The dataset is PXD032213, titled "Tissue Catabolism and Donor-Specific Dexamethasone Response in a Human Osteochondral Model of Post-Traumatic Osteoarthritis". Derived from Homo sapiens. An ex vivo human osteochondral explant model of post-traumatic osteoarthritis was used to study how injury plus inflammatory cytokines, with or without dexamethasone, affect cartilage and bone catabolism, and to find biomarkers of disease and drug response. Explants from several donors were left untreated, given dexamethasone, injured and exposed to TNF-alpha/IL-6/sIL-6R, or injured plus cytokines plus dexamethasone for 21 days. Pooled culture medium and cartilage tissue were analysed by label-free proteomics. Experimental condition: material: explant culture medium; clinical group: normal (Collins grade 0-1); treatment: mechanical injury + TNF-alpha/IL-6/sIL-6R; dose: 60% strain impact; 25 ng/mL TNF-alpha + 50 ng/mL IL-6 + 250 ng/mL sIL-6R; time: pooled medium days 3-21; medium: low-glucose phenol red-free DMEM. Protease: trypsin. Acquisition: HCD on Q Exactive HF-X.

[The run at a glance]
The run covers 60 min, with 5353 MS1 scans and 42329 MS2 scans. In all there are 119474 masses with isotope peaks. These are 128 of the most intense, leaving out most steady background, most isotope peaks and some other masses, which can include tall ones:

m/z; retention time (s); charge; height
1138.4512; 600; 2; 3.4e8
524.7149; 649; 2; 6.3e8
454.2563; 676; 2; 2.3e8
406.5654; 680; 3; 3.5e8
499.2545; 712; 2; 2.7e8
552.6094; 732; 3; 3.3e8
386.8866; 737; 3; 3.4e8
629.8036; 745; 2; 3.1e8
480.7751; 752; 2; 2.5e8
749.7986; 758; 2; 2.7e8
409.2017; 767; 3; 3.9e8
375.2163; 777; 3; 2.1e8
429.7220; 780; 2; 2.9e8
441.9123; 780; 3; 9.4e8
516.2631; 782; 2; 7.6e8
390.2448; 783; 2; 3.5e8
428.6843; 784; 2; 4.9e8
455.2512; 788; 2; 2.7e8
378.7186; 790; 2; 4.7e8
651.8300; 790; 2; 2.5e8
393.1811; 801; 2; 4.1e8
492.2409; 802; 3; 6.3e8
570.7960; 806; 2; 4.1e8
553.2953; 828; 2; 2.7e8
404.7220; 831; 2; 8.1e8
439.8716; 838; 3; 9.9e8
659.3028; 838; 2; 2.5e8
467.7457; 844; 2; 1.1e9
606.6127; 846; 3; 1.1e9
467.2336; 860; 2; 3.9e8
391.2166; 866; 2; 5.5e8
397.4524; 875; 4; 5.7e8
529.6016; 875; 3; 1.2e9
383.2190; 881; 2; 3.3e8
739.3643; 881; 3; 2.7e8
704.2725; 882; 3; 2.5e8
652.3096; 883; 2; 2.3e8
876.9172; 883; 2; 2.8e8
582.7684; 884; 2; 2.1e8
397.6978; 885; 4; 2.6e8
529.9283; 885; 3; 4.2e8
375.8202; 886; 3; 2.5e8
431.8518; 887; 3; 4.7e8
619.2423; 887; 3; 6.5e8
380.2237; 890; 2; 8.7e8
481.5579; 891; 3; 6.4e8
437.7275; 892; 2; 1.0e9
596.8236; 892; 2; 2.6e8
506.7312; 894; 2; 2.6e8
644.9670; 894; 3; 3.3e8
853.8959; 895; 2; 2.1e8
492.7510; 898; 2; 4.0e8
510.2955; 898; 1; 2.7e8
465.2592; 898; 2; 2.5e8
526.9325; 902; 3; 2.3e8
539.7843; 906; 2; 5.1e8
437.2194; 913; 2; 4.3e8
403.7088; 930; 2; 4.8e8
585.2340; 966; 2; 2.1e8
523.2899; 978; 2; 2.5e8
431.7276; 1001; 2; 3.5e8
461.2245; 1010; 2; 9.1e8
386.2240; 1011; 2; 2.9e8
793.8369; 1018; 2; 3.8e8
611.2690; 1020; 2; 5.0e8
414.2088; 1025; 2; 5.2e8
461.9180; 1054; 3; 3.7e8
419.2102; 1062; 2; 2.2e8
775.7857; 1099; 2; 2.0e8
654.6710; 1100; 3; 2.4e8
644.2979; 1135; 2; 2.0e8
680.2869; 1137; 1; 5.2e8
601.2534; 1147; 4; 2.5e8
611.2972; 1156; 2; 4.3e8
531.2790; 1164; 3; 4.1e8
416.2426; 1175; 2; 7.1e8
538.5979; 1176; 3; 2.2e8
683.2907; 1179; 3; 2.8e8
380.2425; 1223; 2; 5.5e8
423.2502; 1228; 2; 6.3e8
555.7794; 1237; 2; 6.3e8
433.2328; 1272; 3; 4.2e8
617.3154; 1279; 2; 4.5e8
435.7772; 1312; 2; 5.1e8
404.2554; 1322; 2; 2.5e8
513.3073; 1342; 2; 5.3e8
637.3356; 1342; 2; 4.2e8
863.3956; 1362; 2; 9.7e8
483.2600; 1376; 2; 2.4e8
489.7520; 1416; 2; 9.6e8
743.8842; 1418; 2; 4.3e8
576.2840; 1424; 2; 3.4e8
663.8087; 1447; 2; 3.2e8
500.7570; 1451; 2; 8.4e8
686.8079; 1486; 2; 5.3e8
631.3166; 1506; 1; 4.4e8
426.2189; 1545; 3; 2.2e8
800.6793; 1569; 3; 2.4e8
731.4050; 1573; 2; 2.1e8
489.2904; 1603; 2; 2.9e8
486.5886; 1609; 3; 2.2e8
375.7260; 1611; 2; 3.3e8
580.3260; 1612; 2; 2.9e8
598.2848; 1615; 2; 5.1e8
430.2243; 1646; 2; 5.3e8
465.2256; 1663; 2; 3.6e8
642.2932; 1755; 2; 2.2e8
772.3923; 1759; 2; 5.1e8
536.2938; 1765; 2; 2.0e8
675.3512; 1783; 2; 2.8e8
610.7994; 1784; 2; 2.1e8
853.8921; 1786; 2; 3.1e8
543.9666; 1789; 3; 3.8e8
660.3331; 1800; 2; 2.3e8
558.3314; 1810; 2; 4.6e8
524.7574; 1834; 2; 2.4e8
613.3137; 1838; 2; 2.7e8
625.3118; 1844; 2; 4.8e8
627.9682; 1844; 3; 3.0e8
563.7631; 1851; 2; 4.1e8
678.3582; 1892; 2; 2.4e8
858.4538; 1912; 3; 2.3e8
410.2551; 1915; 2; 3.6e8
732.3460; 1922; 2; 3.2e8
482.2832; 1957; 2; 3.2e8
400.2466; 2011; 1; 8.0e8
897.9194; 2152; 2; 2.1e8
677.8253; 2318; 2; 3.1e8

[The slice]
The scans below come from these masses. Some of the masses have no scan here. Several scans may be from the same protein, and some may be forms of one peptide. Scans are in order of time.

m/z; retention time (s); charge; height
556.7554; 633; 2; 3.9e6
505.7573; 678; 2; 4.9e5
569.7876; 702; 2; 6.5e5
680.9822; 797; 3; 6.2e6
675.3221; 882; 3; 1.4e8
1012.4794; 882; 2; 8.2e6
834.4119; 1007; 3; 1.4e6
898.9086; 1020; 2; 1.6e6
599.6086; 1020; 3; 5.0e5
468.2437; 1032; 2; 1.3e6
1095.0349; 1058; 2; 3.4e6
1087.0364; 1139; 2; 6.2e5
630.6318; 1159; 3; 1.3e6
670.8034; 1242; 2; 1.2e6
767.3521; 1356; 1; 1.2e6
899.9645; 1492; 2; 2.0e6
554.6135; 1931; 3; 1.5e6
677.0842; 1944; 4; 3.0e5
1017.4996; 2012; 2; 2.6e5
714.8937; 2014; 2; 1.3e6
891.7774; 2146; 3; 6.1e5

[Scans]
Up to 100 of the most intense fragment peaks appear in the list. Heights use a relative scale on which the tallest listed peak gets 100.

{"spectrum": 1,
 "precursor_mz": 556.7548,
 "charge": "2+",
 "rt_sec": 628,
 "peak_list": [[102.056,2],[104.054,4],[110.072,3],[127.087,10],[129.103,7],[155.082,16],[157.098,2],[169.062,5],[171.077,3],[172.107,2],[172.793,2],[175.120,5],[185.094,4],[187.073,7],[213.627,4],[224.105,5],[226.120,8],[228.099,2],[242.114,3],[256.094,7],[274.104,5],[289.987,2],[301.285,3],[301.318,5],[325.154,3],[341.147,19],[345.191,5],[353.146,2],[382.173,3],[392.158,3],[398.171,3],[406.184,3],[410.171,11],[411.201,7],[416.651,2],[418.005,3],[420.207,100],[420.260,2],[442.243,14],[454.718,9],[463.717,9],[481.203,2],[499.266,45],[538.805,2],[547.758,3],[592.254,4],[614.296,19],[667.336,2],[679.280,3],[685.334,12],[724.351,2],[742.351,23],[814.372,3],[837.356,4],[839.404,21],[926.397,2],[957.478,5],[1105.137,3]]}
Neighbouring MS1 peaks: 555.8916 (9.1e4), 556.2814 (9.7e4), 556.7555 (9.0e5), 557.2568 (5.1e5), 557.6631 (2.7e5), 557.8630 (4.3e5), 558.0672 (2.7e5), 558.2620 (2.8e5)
Candidate peptides:
* EGSPGADGPP(+15.99)GR (confidence 75%)
From: Collagen alpha-1(II) chain (COL2A1, P02458), if the peptide is right
Peak labels: a1 102.056, int PG-CO 127.087, int PG 155.082, int SP-CO 157.098, b2-H2O 169.062, int P(+15.99)G 171.077, y1 175.120, int SP 185.094, b2 187.073, int GSP-H2O 224.105, int PGA 226.120, int GSP 242.114, b3-H2O 256.094, b3 274.104, int GPP(+15.99)G 325.154, int PGAD 341.147, y3 345.191, b4-H2O 353.146, int PGADG 398.171, b5-H2O 410.171, y9-H2O²⁺ 411.201, y9²⁺ 420.207, y4 442.243, y10-H2O²⁺ 454.718, y10²⁺ 463.717, b6-H2O 481.203, y5 499.266, y6 614.296, y7 685.334, y8 742.351, y9 839.404

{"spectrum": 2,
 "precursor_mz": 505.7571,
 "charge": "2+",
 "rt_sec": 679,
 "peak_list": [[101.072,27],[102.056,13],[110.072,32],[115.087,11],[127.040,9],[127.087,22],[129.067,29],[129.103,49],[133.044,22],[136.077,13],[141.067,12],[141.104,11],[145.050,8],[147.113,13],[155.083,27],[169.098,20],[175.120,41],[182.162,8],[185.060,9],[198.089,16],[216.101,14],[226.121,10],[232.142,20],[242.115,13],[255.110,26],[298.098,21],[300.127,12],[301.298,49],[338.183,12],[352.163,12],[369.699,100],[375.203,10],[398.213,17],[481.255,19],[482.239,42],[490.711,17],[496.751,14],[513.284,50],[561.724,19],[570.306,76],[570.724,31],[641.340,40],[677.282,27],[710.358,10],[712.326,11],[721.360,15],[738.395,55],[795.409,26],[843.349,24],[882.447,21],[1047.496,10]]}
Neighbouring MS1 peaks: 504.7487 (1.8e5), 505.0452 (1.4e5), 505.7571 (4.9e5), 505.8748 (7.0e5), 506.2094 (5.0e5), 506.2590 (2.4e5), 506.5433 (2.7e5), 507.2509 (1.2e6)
Candidate peptides:
* GASGPAGPSGPR (confidence 99%)
From: Collagen alpha-1(II) chain (COL2A1, P02458)
Peak labels: a2 101.072, int GP-CO 127.087, b2 129.067, int PA-CO 141.104, int GP 155.083, int PA 169.098, y1 175.120, b3-H2O 198.089, b3 216.101, int GPA 226.121, int SGP 242.115, b4-H2O 255.110, b5-H2O 352.163, y8²⁺ 369.699, y9²⁺ 398.213, precursor-H2O²⁺ 496.751, y5 513.284, y6 570.306, y7 641.340, y8-NH3 721.360, y8 738.395, y9 795.409, y10 882.447

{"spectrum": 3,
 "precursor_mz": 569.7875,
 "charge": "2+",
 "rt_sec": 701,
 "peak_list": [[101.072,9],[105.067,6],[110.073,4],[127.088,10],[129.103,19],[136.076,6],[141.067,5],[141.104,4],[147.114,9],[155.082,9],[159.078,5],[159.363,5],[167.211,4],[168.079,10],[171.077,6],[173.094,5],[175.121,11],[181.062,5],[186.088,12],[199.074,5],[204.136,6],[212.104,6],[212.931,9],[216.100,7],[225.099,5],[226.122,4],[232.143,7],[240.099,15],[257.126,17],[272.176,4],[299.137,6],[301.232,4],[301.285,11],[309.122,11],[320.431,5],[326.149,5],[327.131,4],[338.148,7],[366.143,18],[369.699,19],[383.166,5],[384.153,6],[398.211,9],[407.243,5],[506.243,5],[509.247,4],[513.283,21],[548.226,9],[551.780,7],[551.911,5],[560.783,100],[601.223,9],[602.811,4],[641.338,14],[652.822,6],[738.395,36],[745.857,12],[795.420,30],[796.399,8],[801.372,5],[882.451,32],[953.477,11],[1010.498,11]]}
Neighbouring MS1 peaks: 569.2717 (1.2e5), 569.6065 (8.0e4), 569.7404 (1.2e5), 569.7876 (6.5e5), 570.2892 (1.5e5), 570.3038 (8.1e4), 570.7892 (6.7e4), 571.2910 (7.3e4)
Relative to scan 2, the neutral mass is about 128.06 Da heavier. Shared peaks include that scan's y1, y5, y7, y8, y8²⁺, y9, y9²⁺ and y10. Shifted by that mass: scan 2's b2 to 257.126 (b3 here).
Candidate peptides:
* QGASGPAGPSGPR (confidence 99%)
From: Collagen alpha-1(II) chain (COL2A1, P02458)
Peak labels: a1 101.072, int GP-CO 127.088, int AS-H2O 141.067, int GP 155.082, int AS 159.078, b2-H2O 168.079, y1 175.121, b2 186.088, int GAS 216.100, int GPA 226.122, b3-NH3 240.099, b3 257.126, y2 272.176, int GPSG 299.137, b4-H2O 326.149, b4-NH3 327.131, y8²⁺ 369.699, b5-H2O 383.166, b5-NH3 384.153, y9²⁺ 398.211, y5 513.283, precursor-H2O²⁺ 560.783, y7 641.338, y8 738.395, y9 795.420, y10 882.451, y11 953.477, y12 1010.498

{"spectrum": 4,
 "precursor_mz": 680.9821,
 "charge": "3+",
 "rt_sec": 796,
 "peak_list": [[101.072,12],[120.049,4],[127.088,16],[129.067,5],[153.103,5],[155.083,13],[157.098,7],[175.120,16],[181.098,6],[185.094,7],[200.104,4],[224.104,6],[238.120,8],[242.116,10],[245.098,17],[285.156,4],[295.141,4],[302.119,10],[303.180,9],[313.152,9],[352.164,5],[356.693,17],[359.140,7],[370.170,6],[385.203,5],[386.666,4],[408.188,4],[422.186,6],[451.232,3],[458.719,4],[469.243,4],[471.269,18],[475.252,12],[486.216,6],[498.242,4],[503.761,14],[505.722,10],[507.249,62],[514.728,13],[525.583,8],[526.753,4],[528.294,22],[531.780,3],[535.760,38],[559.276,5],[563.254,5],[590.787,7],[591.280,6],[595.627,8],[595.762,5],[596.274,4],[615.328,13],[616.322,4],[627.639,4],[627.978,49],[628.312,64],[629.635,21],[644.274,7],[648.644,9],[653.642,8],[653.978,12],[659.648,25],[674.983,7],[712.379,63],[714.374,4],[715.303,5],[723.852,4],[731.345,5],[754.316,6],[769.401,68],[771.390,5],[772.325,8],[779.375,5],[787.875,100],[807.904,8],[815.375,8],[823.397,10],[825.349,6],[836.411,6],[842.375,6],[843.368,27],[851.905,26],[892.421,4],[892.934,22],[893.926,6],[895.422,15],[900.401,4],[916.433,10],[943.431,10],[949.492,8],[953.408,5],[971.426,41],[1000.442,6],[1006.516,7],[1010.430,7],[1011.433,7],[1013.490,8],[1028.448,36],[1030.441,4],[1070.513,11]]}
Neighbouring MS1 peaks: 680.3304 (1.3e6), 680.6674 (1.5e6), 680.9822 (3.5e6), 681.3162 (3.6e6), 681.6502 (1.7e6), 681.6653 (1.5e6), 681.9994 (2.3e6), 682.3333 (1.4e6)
Candidate peptides:
* Q(+0.98)GDRGEAGAQGPM(+15.99)GPSGPAGAR (confidence 98%)
From: Collagen alpha-1(II) chain (COL2A1, P02458)
Peak labels: immonium Q 101.072, int GP-CO 127.088, int AG 129.067, int GP 155.083, int PS-CO 157.098, y1 175.120, int PS 185.094, int AQ 200.104, int GPS-H2O 224.104, int GPS 242.116, int PM(+15.99) 245.098, int GPM(+15.99) 302.119, y3 303.180, int SGPA 313.152, y8²⁺ 356.693, int GPM(+15.99)G 359.140, y9²⁺ 385.203, b8²⁺ 386.666, b9²⁺ 422.186, y10²⁺ 458.719, y5 471.269, y11-CH4SO²⁺ 475.252, b10²⁺ 486.216, y11-H2O²⁺ 498.242, y12-CH4SO²⁺ 503.761, b11-H2O²⁺ 505.722, y11²⁺ 507.249, b11²⁺ 514.728, y12-H2O²⁺ 526.753, y6 528.294, y12²⁺ 535.760, b12²⁺ 563.254, y13-H2O²⁺ 590.787, y13-NH3²⁺ 591.280, y7 615.328, b6 644.274, precursor-CH4SO³⁺ 659.648, precursor-H2O³⁺ 674.983, y8 712.379, b7 715.303, b8-H2O 754.316, y9 769.401, b8 772.325, a9 815.375, b9-H2O 825.349, b9 843.368, y10 916.433, a10 943.431, y11-CH4SO 949.492, b10-H2O 953.408, b10 971.426, y12-CH4SO 1006.516, b11-H2O 1010.430, b11-H2O+i 1011.433, y11 1013.490, b11 1028.448, y12 1070.513

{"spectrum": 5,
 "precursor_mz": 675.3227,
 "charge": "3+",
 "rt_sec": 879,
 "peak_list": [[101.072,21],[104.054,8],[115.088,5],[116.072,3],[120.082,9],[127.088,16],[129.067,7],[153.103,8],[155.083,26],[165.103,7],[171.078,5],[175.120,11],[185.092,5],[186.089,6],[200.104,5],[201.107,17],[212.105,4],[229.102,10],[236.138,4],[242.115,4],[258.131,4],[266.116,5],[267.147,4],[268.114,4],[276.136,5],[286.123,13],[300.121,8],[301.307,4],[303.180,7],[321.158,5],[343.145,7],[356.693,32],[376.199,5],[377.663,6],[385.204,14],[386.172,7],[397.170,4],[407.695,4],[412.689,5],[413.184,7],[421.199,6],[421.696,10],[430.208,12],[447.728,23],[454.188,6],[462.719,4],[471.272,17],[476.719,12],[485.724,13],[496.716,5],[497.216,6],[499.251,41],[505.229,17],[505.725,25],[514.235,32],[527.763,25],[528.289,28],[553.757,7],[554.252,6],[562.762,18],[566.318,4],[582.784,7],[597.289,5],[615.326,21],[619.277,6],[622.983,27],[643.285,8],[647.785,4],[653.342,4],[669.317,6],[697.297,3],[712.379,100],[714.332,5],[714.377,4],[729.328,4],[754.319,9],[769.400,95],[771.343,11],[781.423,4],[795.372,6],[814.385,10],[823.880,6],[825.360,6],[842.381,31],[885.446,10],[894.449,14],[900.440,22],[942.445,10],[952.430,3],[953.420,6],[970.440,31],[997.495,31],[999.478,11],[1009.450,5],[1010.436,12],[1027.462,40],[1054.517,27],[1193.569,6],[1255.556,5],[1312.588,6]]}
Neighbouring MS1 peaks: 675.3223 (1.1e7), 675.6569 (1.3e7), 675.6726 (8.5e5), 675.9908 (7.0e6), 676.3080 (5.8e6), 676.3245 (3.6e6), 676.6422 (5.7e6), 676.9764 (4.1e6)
Relative to scan 4, the neutral mass is about 16.98 Da lighter. The peaks in common include that scan's y3, y5, y6, y7, y8, y8²⁺, y9 and y9²⁺.
Candidate peptides:
* QGDRGEAGAQGPMGPSGPAGAR (confidence 99%)
From: Collagen alpha-1(II) chain (COL2A1, P02458)
Peak labels: a1 101.072, immonium M 104.054, int GP-CO 127.088, int AG 129.067, int GP 155.083, y1 175.120, int PS 185.092, b2 186.089, int AQ 200.104, int PM-CO 201.107, int PM 229.102, y5²⁺ 236.138, int GPS 242.115, int GPM 286.123, y3 303.180, int GPMG 343.145, y8²⁺ 356.693, y9-H2O²⁺ 376.199, b8-NH3²⁺ 377.663, y9²⁺ 385.204, b8²⁺ 386.172, b9-H2O²⁺ 412.689, b9-NH3²⁺ 413.184, b9²⁺ 421.696, y5 471.272, b10-H2O²⁺ 476.719, b10²⁺ 485.724, b5-NH3 497.216, y11²⁺ 499.251, b11-H2O²⁺ 505.229, b11-NH3²⁺ 505.725, y12²⁺ 527.763, y6 528.289, b12-H2O²⁺ 553.757, b12-NH3²⁺ 554.252, b12²⁺ 562.762, y13-H2O²⁺ 582.784, y7 615.326, b13-H2O²⁺ 619.277, b6 643.285, b14-H2O²⁺ 647.785, precursor-H2O³⁺ 669.317, b7-NH3 697.297, y8 712.379, b8-NH3 754.319, y9 769.400, b8 771.343, a9 814.385, b9-NH3 825.360, b9 842.381, y10 900.440, a10 942.445, b10-H2O 952.430, b10-NH3 953.420, b10 970.440, y11 997.495, b11-H2O 1009.450, b11-NH3 1010.436, b11 1027.462, y12 1054.517, b13 1255.556, b14 1312.588

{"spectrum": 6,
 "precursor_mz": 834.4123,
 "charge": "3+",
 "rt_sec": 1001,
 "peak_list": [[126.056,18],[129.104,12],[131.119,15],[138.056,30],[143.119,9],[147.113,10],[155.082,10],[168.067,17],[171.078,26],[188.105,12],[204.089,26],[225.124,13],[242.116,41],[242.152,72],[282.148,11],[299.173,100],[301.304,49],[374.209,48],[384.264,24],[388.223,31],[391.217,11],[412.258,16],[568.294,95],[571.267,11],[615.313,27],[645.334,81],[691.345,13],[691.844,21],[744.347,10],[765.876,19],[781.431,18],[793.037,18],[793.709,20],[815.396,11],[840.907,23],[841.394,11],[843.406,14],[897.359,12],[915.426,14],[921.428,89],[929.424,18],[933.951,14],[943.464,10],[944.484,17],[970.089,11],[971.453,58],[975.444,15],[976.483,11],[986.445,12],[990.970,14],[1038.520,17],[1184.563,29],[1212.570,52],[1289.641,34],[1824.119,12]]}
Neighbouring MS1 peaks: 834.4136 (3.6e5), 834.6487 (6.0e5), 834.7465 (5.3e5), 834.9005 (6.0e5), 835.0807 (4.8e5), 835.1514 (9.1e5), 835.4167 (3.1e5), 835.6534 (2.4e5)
Candidate peptides:
* GDRGETGAVGAP(+15.99)GAPGPP(+15.99)GSPGPAGPTGK (confidence 35%)
From: Collagen alpha-1(II) chain (COL2A1, P02458), if the peptide is right
Peak labels: y1-H2O 129.104, y1 147.113, int GAP(+15.99) 242.116, int AVGA 299.173, y9²⁺ 391.217, y13²⁺ 568.294, b13²⁺ 571.267, y15²⁺ 645.334, y18²⁺ 765.876, y9 781.431, y28³⁺ 815.396, b9 843.406, b22-NH3²⁺ 929.424, y23²⁺ 943.464, b11 971.453, b23²⁺ 986.445, y12 1038.520, a14 1184.563, b14 1212.570, y15 1289.641

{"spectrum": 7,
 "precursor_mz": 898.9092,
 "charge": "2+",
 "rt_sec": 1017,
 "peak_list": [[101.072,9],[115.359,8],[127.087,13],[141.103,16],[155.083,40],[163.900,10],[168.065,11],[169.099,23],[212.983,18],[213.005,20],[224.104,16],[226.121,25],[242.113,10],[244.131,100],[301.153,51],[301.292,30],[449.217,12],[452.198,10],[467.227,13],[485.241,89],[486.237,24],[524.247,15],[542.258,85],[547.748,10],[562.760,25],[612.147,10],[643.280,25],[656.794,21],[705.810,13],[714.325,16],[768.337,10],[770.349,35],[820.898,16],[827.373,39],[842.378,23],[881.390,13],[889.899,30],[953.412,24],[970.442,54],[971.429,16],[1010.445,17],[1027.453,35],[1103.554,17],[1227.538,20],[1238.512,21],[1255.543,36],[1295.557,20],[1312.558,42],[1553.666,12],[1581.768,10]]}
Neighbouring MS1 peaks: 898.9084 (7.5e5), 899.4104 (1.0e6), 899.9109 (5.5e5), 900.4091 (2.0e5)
Compared with scan 5, this peptide measures about 227.14 Da lighter. The peaks in common include that scan's b6, b9, b10, b11, b12²⁺ and b13. Shifted by that mass: that scan's y5 to 244.131 (y3 here), y6 to 301.153 (y4 here), y8 to 485.241 (y6 here), y9 to 542.258 (y7 here), y11 to 770.349 (y9 here).
Candidate peptides:
* QGDRGEAGAQGPMGPSGPAG (confidence 99%)
From: Collagen alpha-1(II) chain (COL2A1, P02458)
Peak labels: a1 101.072, int GP-CO 127.087, int PA-CO 141.103, int GP 155.083, int PA 169.099, int GPS-H2O 224.104, y3-H2O 226.121, int GPS 242.113, y3 244.131, y4 301.153, y6-H2O 467.227, y6 485.241, y7-H2O 524.247, y7 542.258, b12²⁺ 562.760, b6 643.280, b14²⁺ 656.794, b7 714.325, b17-H2O²⁺ 768.337, y9 770.349, y10 827.373, b9 842.378, precursor-H2O²⁺ 889.899, b10-NH3 953.412, b10 970.442, b11-NH3 1010.445, b11 1027.453, b13-NH3 1238.512, b13 1255.543, b14-NH3 1295.557, b14 1312.558, b17 1553.666

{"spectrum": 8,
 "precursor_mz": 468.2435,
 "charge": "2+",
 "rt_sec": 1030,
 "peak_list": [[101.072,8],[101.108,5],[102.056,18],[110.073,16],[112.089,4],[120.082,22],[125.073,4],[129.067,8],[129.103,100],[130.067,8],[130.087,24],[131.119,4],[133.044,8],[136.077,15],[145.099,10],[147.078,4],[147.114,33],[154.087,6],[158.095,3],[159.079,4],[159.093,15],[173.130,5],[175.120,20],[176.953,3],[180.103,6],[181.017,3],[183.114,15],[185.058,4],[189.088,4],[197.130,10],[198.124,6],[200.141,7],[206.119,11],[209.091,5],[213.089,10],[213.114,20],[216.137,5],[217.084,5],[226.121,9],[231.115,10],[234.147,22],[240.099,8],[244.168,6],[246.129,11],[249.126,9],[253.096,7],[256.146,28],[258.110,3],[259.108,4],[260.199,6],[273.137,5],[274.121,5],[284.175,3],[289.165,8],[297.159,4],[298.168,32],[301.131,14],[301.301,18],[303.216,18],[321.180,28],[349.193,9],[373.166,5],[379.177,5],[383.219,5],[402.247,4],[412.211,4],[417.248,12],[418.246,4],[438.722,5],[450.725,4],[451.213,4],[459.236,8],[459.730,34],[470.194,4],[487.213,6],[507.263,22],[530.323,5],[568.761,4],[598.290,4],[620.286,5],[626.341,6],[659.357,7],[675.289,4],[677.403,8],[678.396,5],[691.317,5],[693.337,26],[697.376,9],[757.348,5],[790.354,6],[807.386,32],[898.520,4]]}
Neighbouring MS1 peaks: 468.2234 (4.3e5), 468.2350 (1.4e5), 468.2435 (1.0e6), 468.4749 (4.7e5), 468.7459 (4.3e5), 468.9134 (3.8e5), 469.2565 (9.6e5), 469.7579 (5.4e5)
Candidate peptides:
* KNWWSSK (confidence 99%)
From: Collagen alpha-1(II) chain (COL2A1, P02458)
Peak labels: a1 101.108, y1-H2O 129.103, y1-NH3 130.087, y1 147.114, immonium W 159.093, y2-H2O 216.137, b2-NH3 226.121, y2 234.147, y3 321.180, precursor-H2O²⁺ 459.236, precursor-NH3²⁺ 459.730, int NWW 487.213, y4 507.263, y5 693.337, y6-NH3 790.354, y6 807.386

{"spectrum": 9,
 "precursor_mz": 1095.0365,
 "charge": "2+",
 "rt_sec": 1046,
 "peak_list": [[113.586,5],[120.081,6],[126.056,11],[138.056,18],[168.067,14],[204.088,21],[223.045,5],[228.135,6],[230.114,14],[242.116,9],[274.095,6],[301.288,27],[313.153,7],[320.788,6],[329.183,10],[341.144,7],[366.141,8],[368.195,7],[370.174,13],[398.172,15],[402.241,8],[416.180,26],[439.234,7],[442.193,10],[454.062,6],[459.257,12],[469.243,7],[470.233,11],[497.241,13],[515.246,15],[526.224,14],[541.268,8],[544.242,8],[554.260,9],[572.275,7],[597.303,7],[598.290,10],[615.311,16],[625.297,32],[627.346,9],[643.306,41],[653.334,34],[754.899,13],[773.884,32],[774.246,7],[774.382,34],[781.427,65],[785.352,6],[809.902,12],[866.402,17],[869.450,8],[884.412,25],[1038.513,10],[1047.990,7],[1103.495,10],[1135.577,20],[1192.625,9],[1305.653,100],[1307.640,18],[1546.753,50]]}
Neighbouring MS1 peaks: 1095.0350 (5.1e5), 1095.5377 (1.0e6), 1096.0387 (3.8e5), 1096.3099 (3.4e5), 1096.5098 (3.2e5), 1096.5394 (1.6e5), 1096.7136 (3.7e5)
Candidate peptides:
* GETGAVGAP(+15.99)GAP(+15.99)GPP(+15.99)GSPGPAGPTGK (confidence 35%)
From: Collagen alpha-1(II) chain (COL2A1, P02458), if the peptide is right
Peak labels: int GAV 228.135, int TGA 230.114, int GAP(+15.99) 242.116, int AP(+15.99)GA 313.153, int TGAV 329.183, b5-H2O 398.172, y4 402.241, b5 416.180, y5 459.257, b6-H2O 497.241, b6 515.246, b7-H2O 554.260, b7 572.275, a8 615.311, b8-H2O 625.297, y7 627.346, b8 643.306, y15²⁺ 653.334, y18²⁺ 773.884, y18²⁺+i 774.382, y9 781.427, b11-H2O 866.402, b11 884.412, y12 1038.513, y13 1135.577, y15 1305.653, y18 1546.753

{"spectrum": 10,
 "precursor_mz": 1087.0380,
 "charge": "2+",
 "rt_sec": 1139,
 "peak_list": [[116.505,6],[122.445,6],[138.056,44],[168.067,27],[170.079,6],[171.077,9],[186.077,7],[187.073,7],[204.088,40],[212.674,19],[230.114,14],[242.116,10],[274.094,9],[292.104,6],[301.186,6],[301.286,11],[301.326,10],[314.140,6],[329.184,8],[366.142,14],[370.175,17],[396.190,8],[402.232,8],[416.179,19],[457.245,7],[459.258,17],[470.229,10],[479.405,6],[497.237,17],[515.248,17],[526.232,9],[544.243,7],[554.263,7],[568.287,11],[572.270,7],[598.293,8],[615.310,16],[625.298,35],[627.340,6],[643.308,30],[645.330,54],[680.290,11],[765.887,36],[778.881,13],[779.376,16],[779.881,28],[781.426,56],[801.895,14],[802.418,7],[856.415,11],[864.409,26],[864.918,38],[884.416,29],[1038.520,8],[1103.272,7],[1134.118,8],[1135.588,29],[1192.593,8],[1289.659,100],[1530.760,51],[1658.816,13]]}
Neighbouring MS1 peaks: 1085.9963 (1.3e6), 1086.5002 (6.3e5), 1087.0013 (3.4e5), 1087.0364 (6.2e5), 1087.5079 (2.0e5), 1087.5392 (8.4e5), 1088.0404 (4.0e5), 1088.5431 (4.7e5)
Candidate peptides:
* GETGAVGAP(+15.99)GAPGPP(+15.99)GSPGPAGPTGK (confidence 70%)
From: Collagen alpha-1(II) chain (COL2A1, P02458), if the peptide is right
Peak labels: int P(+15.99)G 171.077, b2 187.073, int TGA 230.114, int GAP(+15.99) 242.116, int TGAV 329.184, int P(+15.99)GAPG 396.190, y4 402.232, b5 416.179, y5 459.258, b6-H2O 497.237, b6 515.248, b7-H2O 554.263, y13²⁺ 568.287, b7 572.270, a8 615.310, b8-H2O 625.298, y7 627.340, b8 643.308, y15²⁺ 645.330, y18²⁺ 765.887, y9 781.426, a11 856.415, b11 884.416, y12 1038.520, y13 1135.588, y14 1192.593, y15 1289.659, y18 1530.760, y20 1658.816

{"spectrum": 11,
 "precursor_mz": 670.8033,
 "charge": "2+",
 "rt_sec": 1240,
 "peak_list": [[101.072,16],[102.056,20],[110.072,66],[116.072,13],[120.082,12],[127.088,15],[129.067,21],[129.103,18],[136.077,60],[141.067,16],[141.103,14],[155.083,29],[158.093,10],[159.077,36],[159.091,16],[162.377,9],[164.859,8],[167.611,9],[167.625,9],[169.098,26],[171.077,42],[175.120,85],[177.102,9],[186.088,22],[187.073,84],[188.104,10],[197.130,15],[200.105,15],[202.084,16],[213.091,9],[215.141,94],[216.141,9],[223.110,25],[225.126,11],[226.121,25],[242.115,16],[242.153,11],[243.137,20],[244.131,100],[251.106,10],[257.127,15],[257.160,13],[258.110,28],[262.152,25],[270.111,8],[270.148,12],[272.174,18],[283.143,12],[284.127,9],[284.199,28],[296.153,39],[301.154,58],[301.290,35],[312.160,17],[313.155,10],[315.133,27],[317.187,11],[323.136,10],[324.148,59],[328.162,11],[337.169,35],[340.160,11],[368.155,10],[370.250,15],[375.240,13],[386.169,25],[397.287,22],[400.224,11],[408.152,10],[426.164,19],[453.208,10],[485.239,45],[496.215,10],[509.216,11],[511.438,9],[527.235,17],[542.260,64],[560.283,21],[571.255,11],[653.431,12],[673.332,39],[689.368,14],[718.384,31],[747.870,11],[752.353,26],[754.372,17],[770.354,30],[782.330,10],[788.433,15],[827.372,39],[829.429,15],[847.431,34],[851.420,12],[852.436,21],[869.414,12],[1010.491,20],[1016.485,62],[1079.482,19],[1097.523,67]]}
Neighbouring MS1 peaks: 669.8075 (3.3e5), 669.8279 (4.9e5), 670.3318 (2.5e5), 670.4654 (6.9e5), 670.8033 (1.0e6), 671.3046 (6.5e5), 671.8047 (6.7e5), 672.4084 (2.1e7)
Against scan 7, this peptide measures about 456.21 Da lighter. Shared peaks include that scan's y3, y4, y6, y7, y9 and y10. Shifted by that mass: that scan's b6 to 187.073 (b2 here), b7 to 258.110 (b3 here), b9 to 386.169 (b5 here), b11 to 571.255 (b7 here).
Candidate peptides:
* GEAGAQGPMGPSGPAG (confidence 99%)
From: Collagen alpha-1(II) chain (COL2A1, P02458)
Peak labels: immonium Q 101.072, immonium E 102.056, y2-H2O 129.067, a2 159.077, b2 187.073, int AGA 200.105, y3-H2O 226.121, int GPS 242.115, y3 244.131, int GAQ 257.127, b3 258.110, y4-H2O 283.143, y4 301.154, int SGPA 313.155, b4 315.133, int AGAQ 328.162, b5-H2O 368.155, b5 386.169, y6 485.239, b6-H2O 496.215, int PMGPSG 527.235, y7 542.260, b7 571.255, y9-H2O 752.353, y9 770.354, b9-NH3 782.330, y10 827.372

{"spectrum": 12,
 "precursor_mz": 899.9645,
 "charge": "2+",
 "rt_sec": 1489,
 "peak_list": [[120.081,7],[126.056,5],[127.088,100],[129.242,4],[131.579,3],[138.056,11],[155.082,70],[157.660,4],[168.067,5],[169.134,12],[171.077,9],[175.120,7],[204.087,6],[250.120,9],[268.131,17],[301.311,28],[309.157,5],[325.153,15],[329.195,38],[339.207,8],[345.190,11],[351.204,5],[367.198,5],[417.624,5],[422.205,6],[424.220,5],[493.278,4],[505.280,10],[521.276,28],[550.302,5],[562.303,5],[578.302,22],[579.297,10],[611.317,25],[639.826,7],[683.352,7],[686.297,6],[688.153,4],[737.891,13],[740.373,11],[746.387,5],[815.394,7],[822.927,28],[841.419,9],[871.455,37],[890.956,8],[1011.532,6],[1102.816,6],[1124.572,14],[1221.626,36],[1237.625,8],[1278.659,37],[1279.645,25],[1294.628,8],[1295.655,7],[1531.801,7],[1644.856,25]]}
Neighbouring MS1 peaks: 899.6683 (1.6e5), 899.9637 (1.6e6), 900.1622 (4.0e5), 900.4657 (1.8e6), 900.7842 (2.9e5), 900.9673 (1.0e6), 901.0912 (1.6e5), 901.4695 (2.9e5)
Candidate peptides:
* GPP(+15.99)GPVGPP(+15.99)GLTGPAGEPGR (confidence 75%)
From: Collagen alpha-1(II) chain (COL2A1, P02458), if the peptide is right
Peak labels: a2 127.088, b2 155.082, int P(+15.99)G 171.077, y1 175.120, b3-H2O 250.120, b3 268.131, b4 325.153, y3 329.195, int PVGP 351.204, int P(+15.99)GPV 367.198, b5 422.205, int P(+15.99)GPVG 424.220, a6 493.278, b6 521.276, a7 550.302, b7 578.302, y13²⁺ 611.317, y14²⁺ 639.826, y7 683.352, y16²⁺ 737.891, y8 740.373, y18²⁺ 822.927, y9 841.419, y19²⁺ 871.455, precursor-H2O²⁺ 890.956, y11 1011.532, y12 1124.572, y13 1221.626, y14 1278.659, y17 1531.801, y18 1644.856

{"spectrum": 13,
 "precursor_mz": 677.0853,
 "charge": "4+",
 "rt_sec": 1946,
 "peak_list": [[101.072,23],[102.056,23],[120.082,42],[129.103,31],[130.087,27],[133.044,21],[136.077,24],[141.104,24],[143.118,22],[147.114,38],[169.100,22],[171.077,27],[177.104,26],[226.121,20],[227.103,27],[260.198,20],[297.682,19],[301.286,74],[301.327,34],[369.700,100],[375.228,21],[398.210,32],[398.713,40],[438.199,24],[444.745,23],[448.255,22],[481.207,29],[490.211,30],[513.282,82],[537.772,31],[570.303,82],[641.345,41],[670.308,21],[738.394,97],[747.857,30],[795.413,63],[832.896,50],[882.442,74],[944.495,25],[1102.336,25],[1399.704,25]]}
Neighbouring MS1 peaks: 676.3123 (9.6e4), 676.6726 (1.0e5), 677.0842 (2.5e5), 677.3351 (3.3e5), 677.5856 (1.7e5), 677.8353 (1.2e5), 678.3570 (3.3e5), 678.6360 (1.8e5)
Candidate peptides:
* GFTGLQGLP(+15.99)GPP(+15.99)GPSGDQGASGPAGPSGPR (confidence 30%)
From: Collagen alpha-1(II) chain (COL2A1, P02458), if the peptide is right
Peak labels: immonium Q 101.072, immonium F 120.082, int PA-CO 141.104, int PA 169.100, int P(+15.99)G 171.077, a2 177.104, int GPA 226.121, y8²⁺ 369.700, y9²⁺ 398.210, int P(+15.99)GPP(+15.99)G 438.199, y5 513.282, y6 570.303, y7 641.345, y8 738.394, y17²⁺ 747.857, y9 795.413, y19²⁺ 832.896, y10 882.442, b10 944.495

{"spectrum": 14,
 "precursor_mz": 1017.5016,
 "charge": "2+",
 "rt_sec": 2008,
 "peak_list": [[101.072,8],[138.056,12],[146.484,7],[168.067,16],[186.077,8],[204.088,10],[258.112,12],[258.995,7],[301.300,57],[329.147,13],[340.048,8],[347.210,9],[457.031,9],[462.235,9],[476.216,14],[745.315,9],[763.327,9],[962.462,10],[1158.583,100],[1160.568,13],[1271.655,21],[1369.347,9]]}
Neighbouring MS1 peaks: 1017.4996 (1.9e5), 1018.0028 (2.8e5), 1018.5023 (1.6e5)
Candidate peptides:
* AFQEASELPVSGQLDDATR (confidence 90%)
From: Matrix metalloproteinase-19 (MMP19, Q99542)
Peak labels: immonium Q 101.072, int QE 258.112, int QEA 329.147, y3 347.210, y4 462.235, b4 476.216, b7-H2O 745.315, b7 763.327, y9 962.462, y11 1158.583, y12 1271.655

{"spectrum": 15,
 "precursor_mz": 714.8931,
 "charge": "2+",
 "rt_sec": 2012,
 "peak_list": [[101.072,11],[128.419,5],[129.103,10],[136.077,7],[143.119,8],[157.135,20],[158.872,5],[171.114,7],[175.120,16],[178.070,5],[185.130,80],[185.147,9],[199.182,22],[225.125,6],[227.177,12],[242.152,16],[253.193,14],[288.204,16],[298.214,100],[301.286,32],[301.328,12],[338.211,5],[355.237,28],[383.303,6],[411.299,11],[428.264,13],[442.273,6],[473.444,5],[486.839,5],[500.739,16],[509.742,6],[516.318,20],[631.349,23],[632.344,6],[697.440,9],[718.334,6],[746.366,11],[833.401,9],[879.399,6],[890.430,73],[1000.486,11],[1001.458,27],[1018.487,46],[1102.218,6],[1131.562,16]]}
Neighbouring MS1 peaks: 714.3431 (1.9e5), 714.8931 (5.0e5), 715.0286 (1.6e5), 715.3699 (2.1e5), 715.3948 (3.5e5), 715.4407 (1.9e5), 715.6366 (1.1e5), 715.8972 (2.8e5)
Candidate peptides:
* ALLIQGSN(+0.98)DVEIR (confidence 99%)
From: Collagen alpha-1(II) chain (COL2A1, P02458)
Peak labels: immonium Q 101.072, a2 157.135, y1 175.120, b2 185.130, int LL-CO 199.182, int LL 227.177, int IQ 242.152, y2 288.204, b3 298.214, int LIQ 355.237, a4 383.303, b4 411.299, y9-H2O²⁺ 500.739, y9²⁺ 509.742, y4 516.318, y5 631.349, y6 746.366, y7 833.401, y8 890.430, y9-H2O 1000.486, y9-NH3 1001.458, y9 1018.487, y10 1131.562

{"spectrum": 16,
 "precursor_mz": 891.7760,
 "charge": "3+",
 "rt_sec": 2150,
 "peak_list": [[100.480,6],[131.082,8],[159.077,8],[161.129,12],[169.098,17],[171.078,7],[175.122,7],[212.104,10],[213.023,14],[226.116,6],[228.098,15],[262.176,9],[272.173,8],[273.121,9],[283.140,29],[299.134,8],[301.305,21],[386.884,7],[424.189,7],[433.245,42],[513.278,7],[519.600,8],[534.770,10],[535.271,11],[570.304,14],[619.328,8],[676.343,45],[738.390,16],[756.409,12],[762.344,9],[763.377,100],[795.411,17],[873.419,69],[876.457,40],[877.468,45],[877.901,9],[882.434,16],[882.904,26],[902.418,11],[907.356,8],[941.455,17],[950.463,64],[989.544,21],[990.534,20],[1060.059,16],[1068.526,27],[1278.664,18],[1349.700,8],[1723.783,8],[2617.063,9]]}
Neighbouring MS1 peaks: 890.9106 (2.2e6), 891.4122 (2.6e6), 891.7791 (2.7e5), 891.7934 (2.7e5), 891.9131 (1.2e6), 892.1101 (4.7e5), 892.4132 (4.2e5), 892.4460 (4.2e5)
Against scan 3, the neutral mass is about 1534.75 Da heavier. Shared peaks include scan 3's y1, y2, y5, y8, y9 and y10.
Candidate peptides:
* GFTGLQGLPGPPGPSGDQGASGPAGPSGPR (confidence 90%)
From: Collagen alpha-1(II) chain (COL2A1, P02458)
Peak labels: y1 175.122, y2 272.173, int GASG 273.121, int GPAG 283.140, int GPSG 299.134, y5 513.278, y6 570.304, y8 738.390, b8-H2O 756.409, y9 795.411, y20²⁺ 873.419, y10 882.434, y22-H2O²⁺ 941.455, y22²⁺ 950.463

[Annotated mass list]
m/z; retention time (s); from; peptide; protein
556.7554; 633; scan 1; EGSPGADGPP(+15.99)GR (uncertain); COL2A1, if the peptide is right
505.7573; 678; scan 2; GASGPAGPSGPR; COL2A1
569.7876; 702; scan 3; QGASGPAGPSGPR; COL2A1
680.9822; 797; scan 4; Q(+0.98)GDRGEAGAQGPM(+15.99)GPSGPAGAR; COL2A1
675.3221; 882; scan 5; QGDRGEAGAQGPMGPSGPAGAR; COL2A1
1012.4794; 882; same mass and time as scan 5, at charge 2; QGDRGEAGAQGPMGPSGPAGAR; COL2A1
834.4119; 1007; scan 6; GDRGETGAVGAP(+15.99)GAPGPP(+15.99)GSPGPAGPTGK (only a guess); COL2A1, if the peptide is right
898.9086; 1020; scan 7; QGDRGEAGAQGPMGPSGPAG; COL2A1
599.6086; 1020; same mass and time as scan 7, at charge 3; QGDRGEAGAQGPMGPSGPAG; COL2A1
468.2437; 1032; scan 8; KNWWSSK; COL2A1
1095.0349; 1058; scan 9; GETGAVGAP(+15.99)GAP(+15.99)GPP(+15.99)GSPGPAGPTGK (only a guess); COL2A1, if the peptide is right
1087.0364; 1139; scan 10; GETGAVGAP(+15.99)GAPGPP(+15.99)GSPGPAGPTGK (uncertain); COL2A1, if the peptide is right
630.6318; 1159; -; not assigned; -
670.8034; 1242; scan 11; GEAGAQGPMGPSGPAG; COL2A1
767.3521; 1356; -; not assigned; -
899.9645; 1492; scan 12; GPP(+15.99)GPVGPP(+15.99)GLTGPAGEPGR (uncertain); COL2A1, if the peptide is right
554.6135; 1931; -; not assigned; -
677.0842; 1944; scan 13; GFTGLQGLP(+15.99)GPP(+15.99)GPSGDQGASGPAGPSGPR (only a guess); COL2A1, if the peptide is right
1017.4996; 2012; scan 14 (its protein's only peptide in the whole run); AFQEASELPVSGQLDDATR; MMP19 (rests on one peptide)
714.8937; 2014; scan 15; ALLIQGSN(+0.98)DVEIR; COL2A1
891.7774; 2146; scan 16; GFTGLQGLPGPPGPSGDQGASGPAGPSGPR; COL2A1

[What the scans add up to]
- Scans 2, 3, 4, 5, 7, 8, 11, 15 and 16: 8 peptides of Collagen alpha-1(II) chain (COL2A1, P02458). These scans cover residues 1085-1106, 1134-1163, 1334-1340 and 1410-1422 of its 1487 residues. Scans 1, 6, 9, 10, 12 and 13 may belong here too.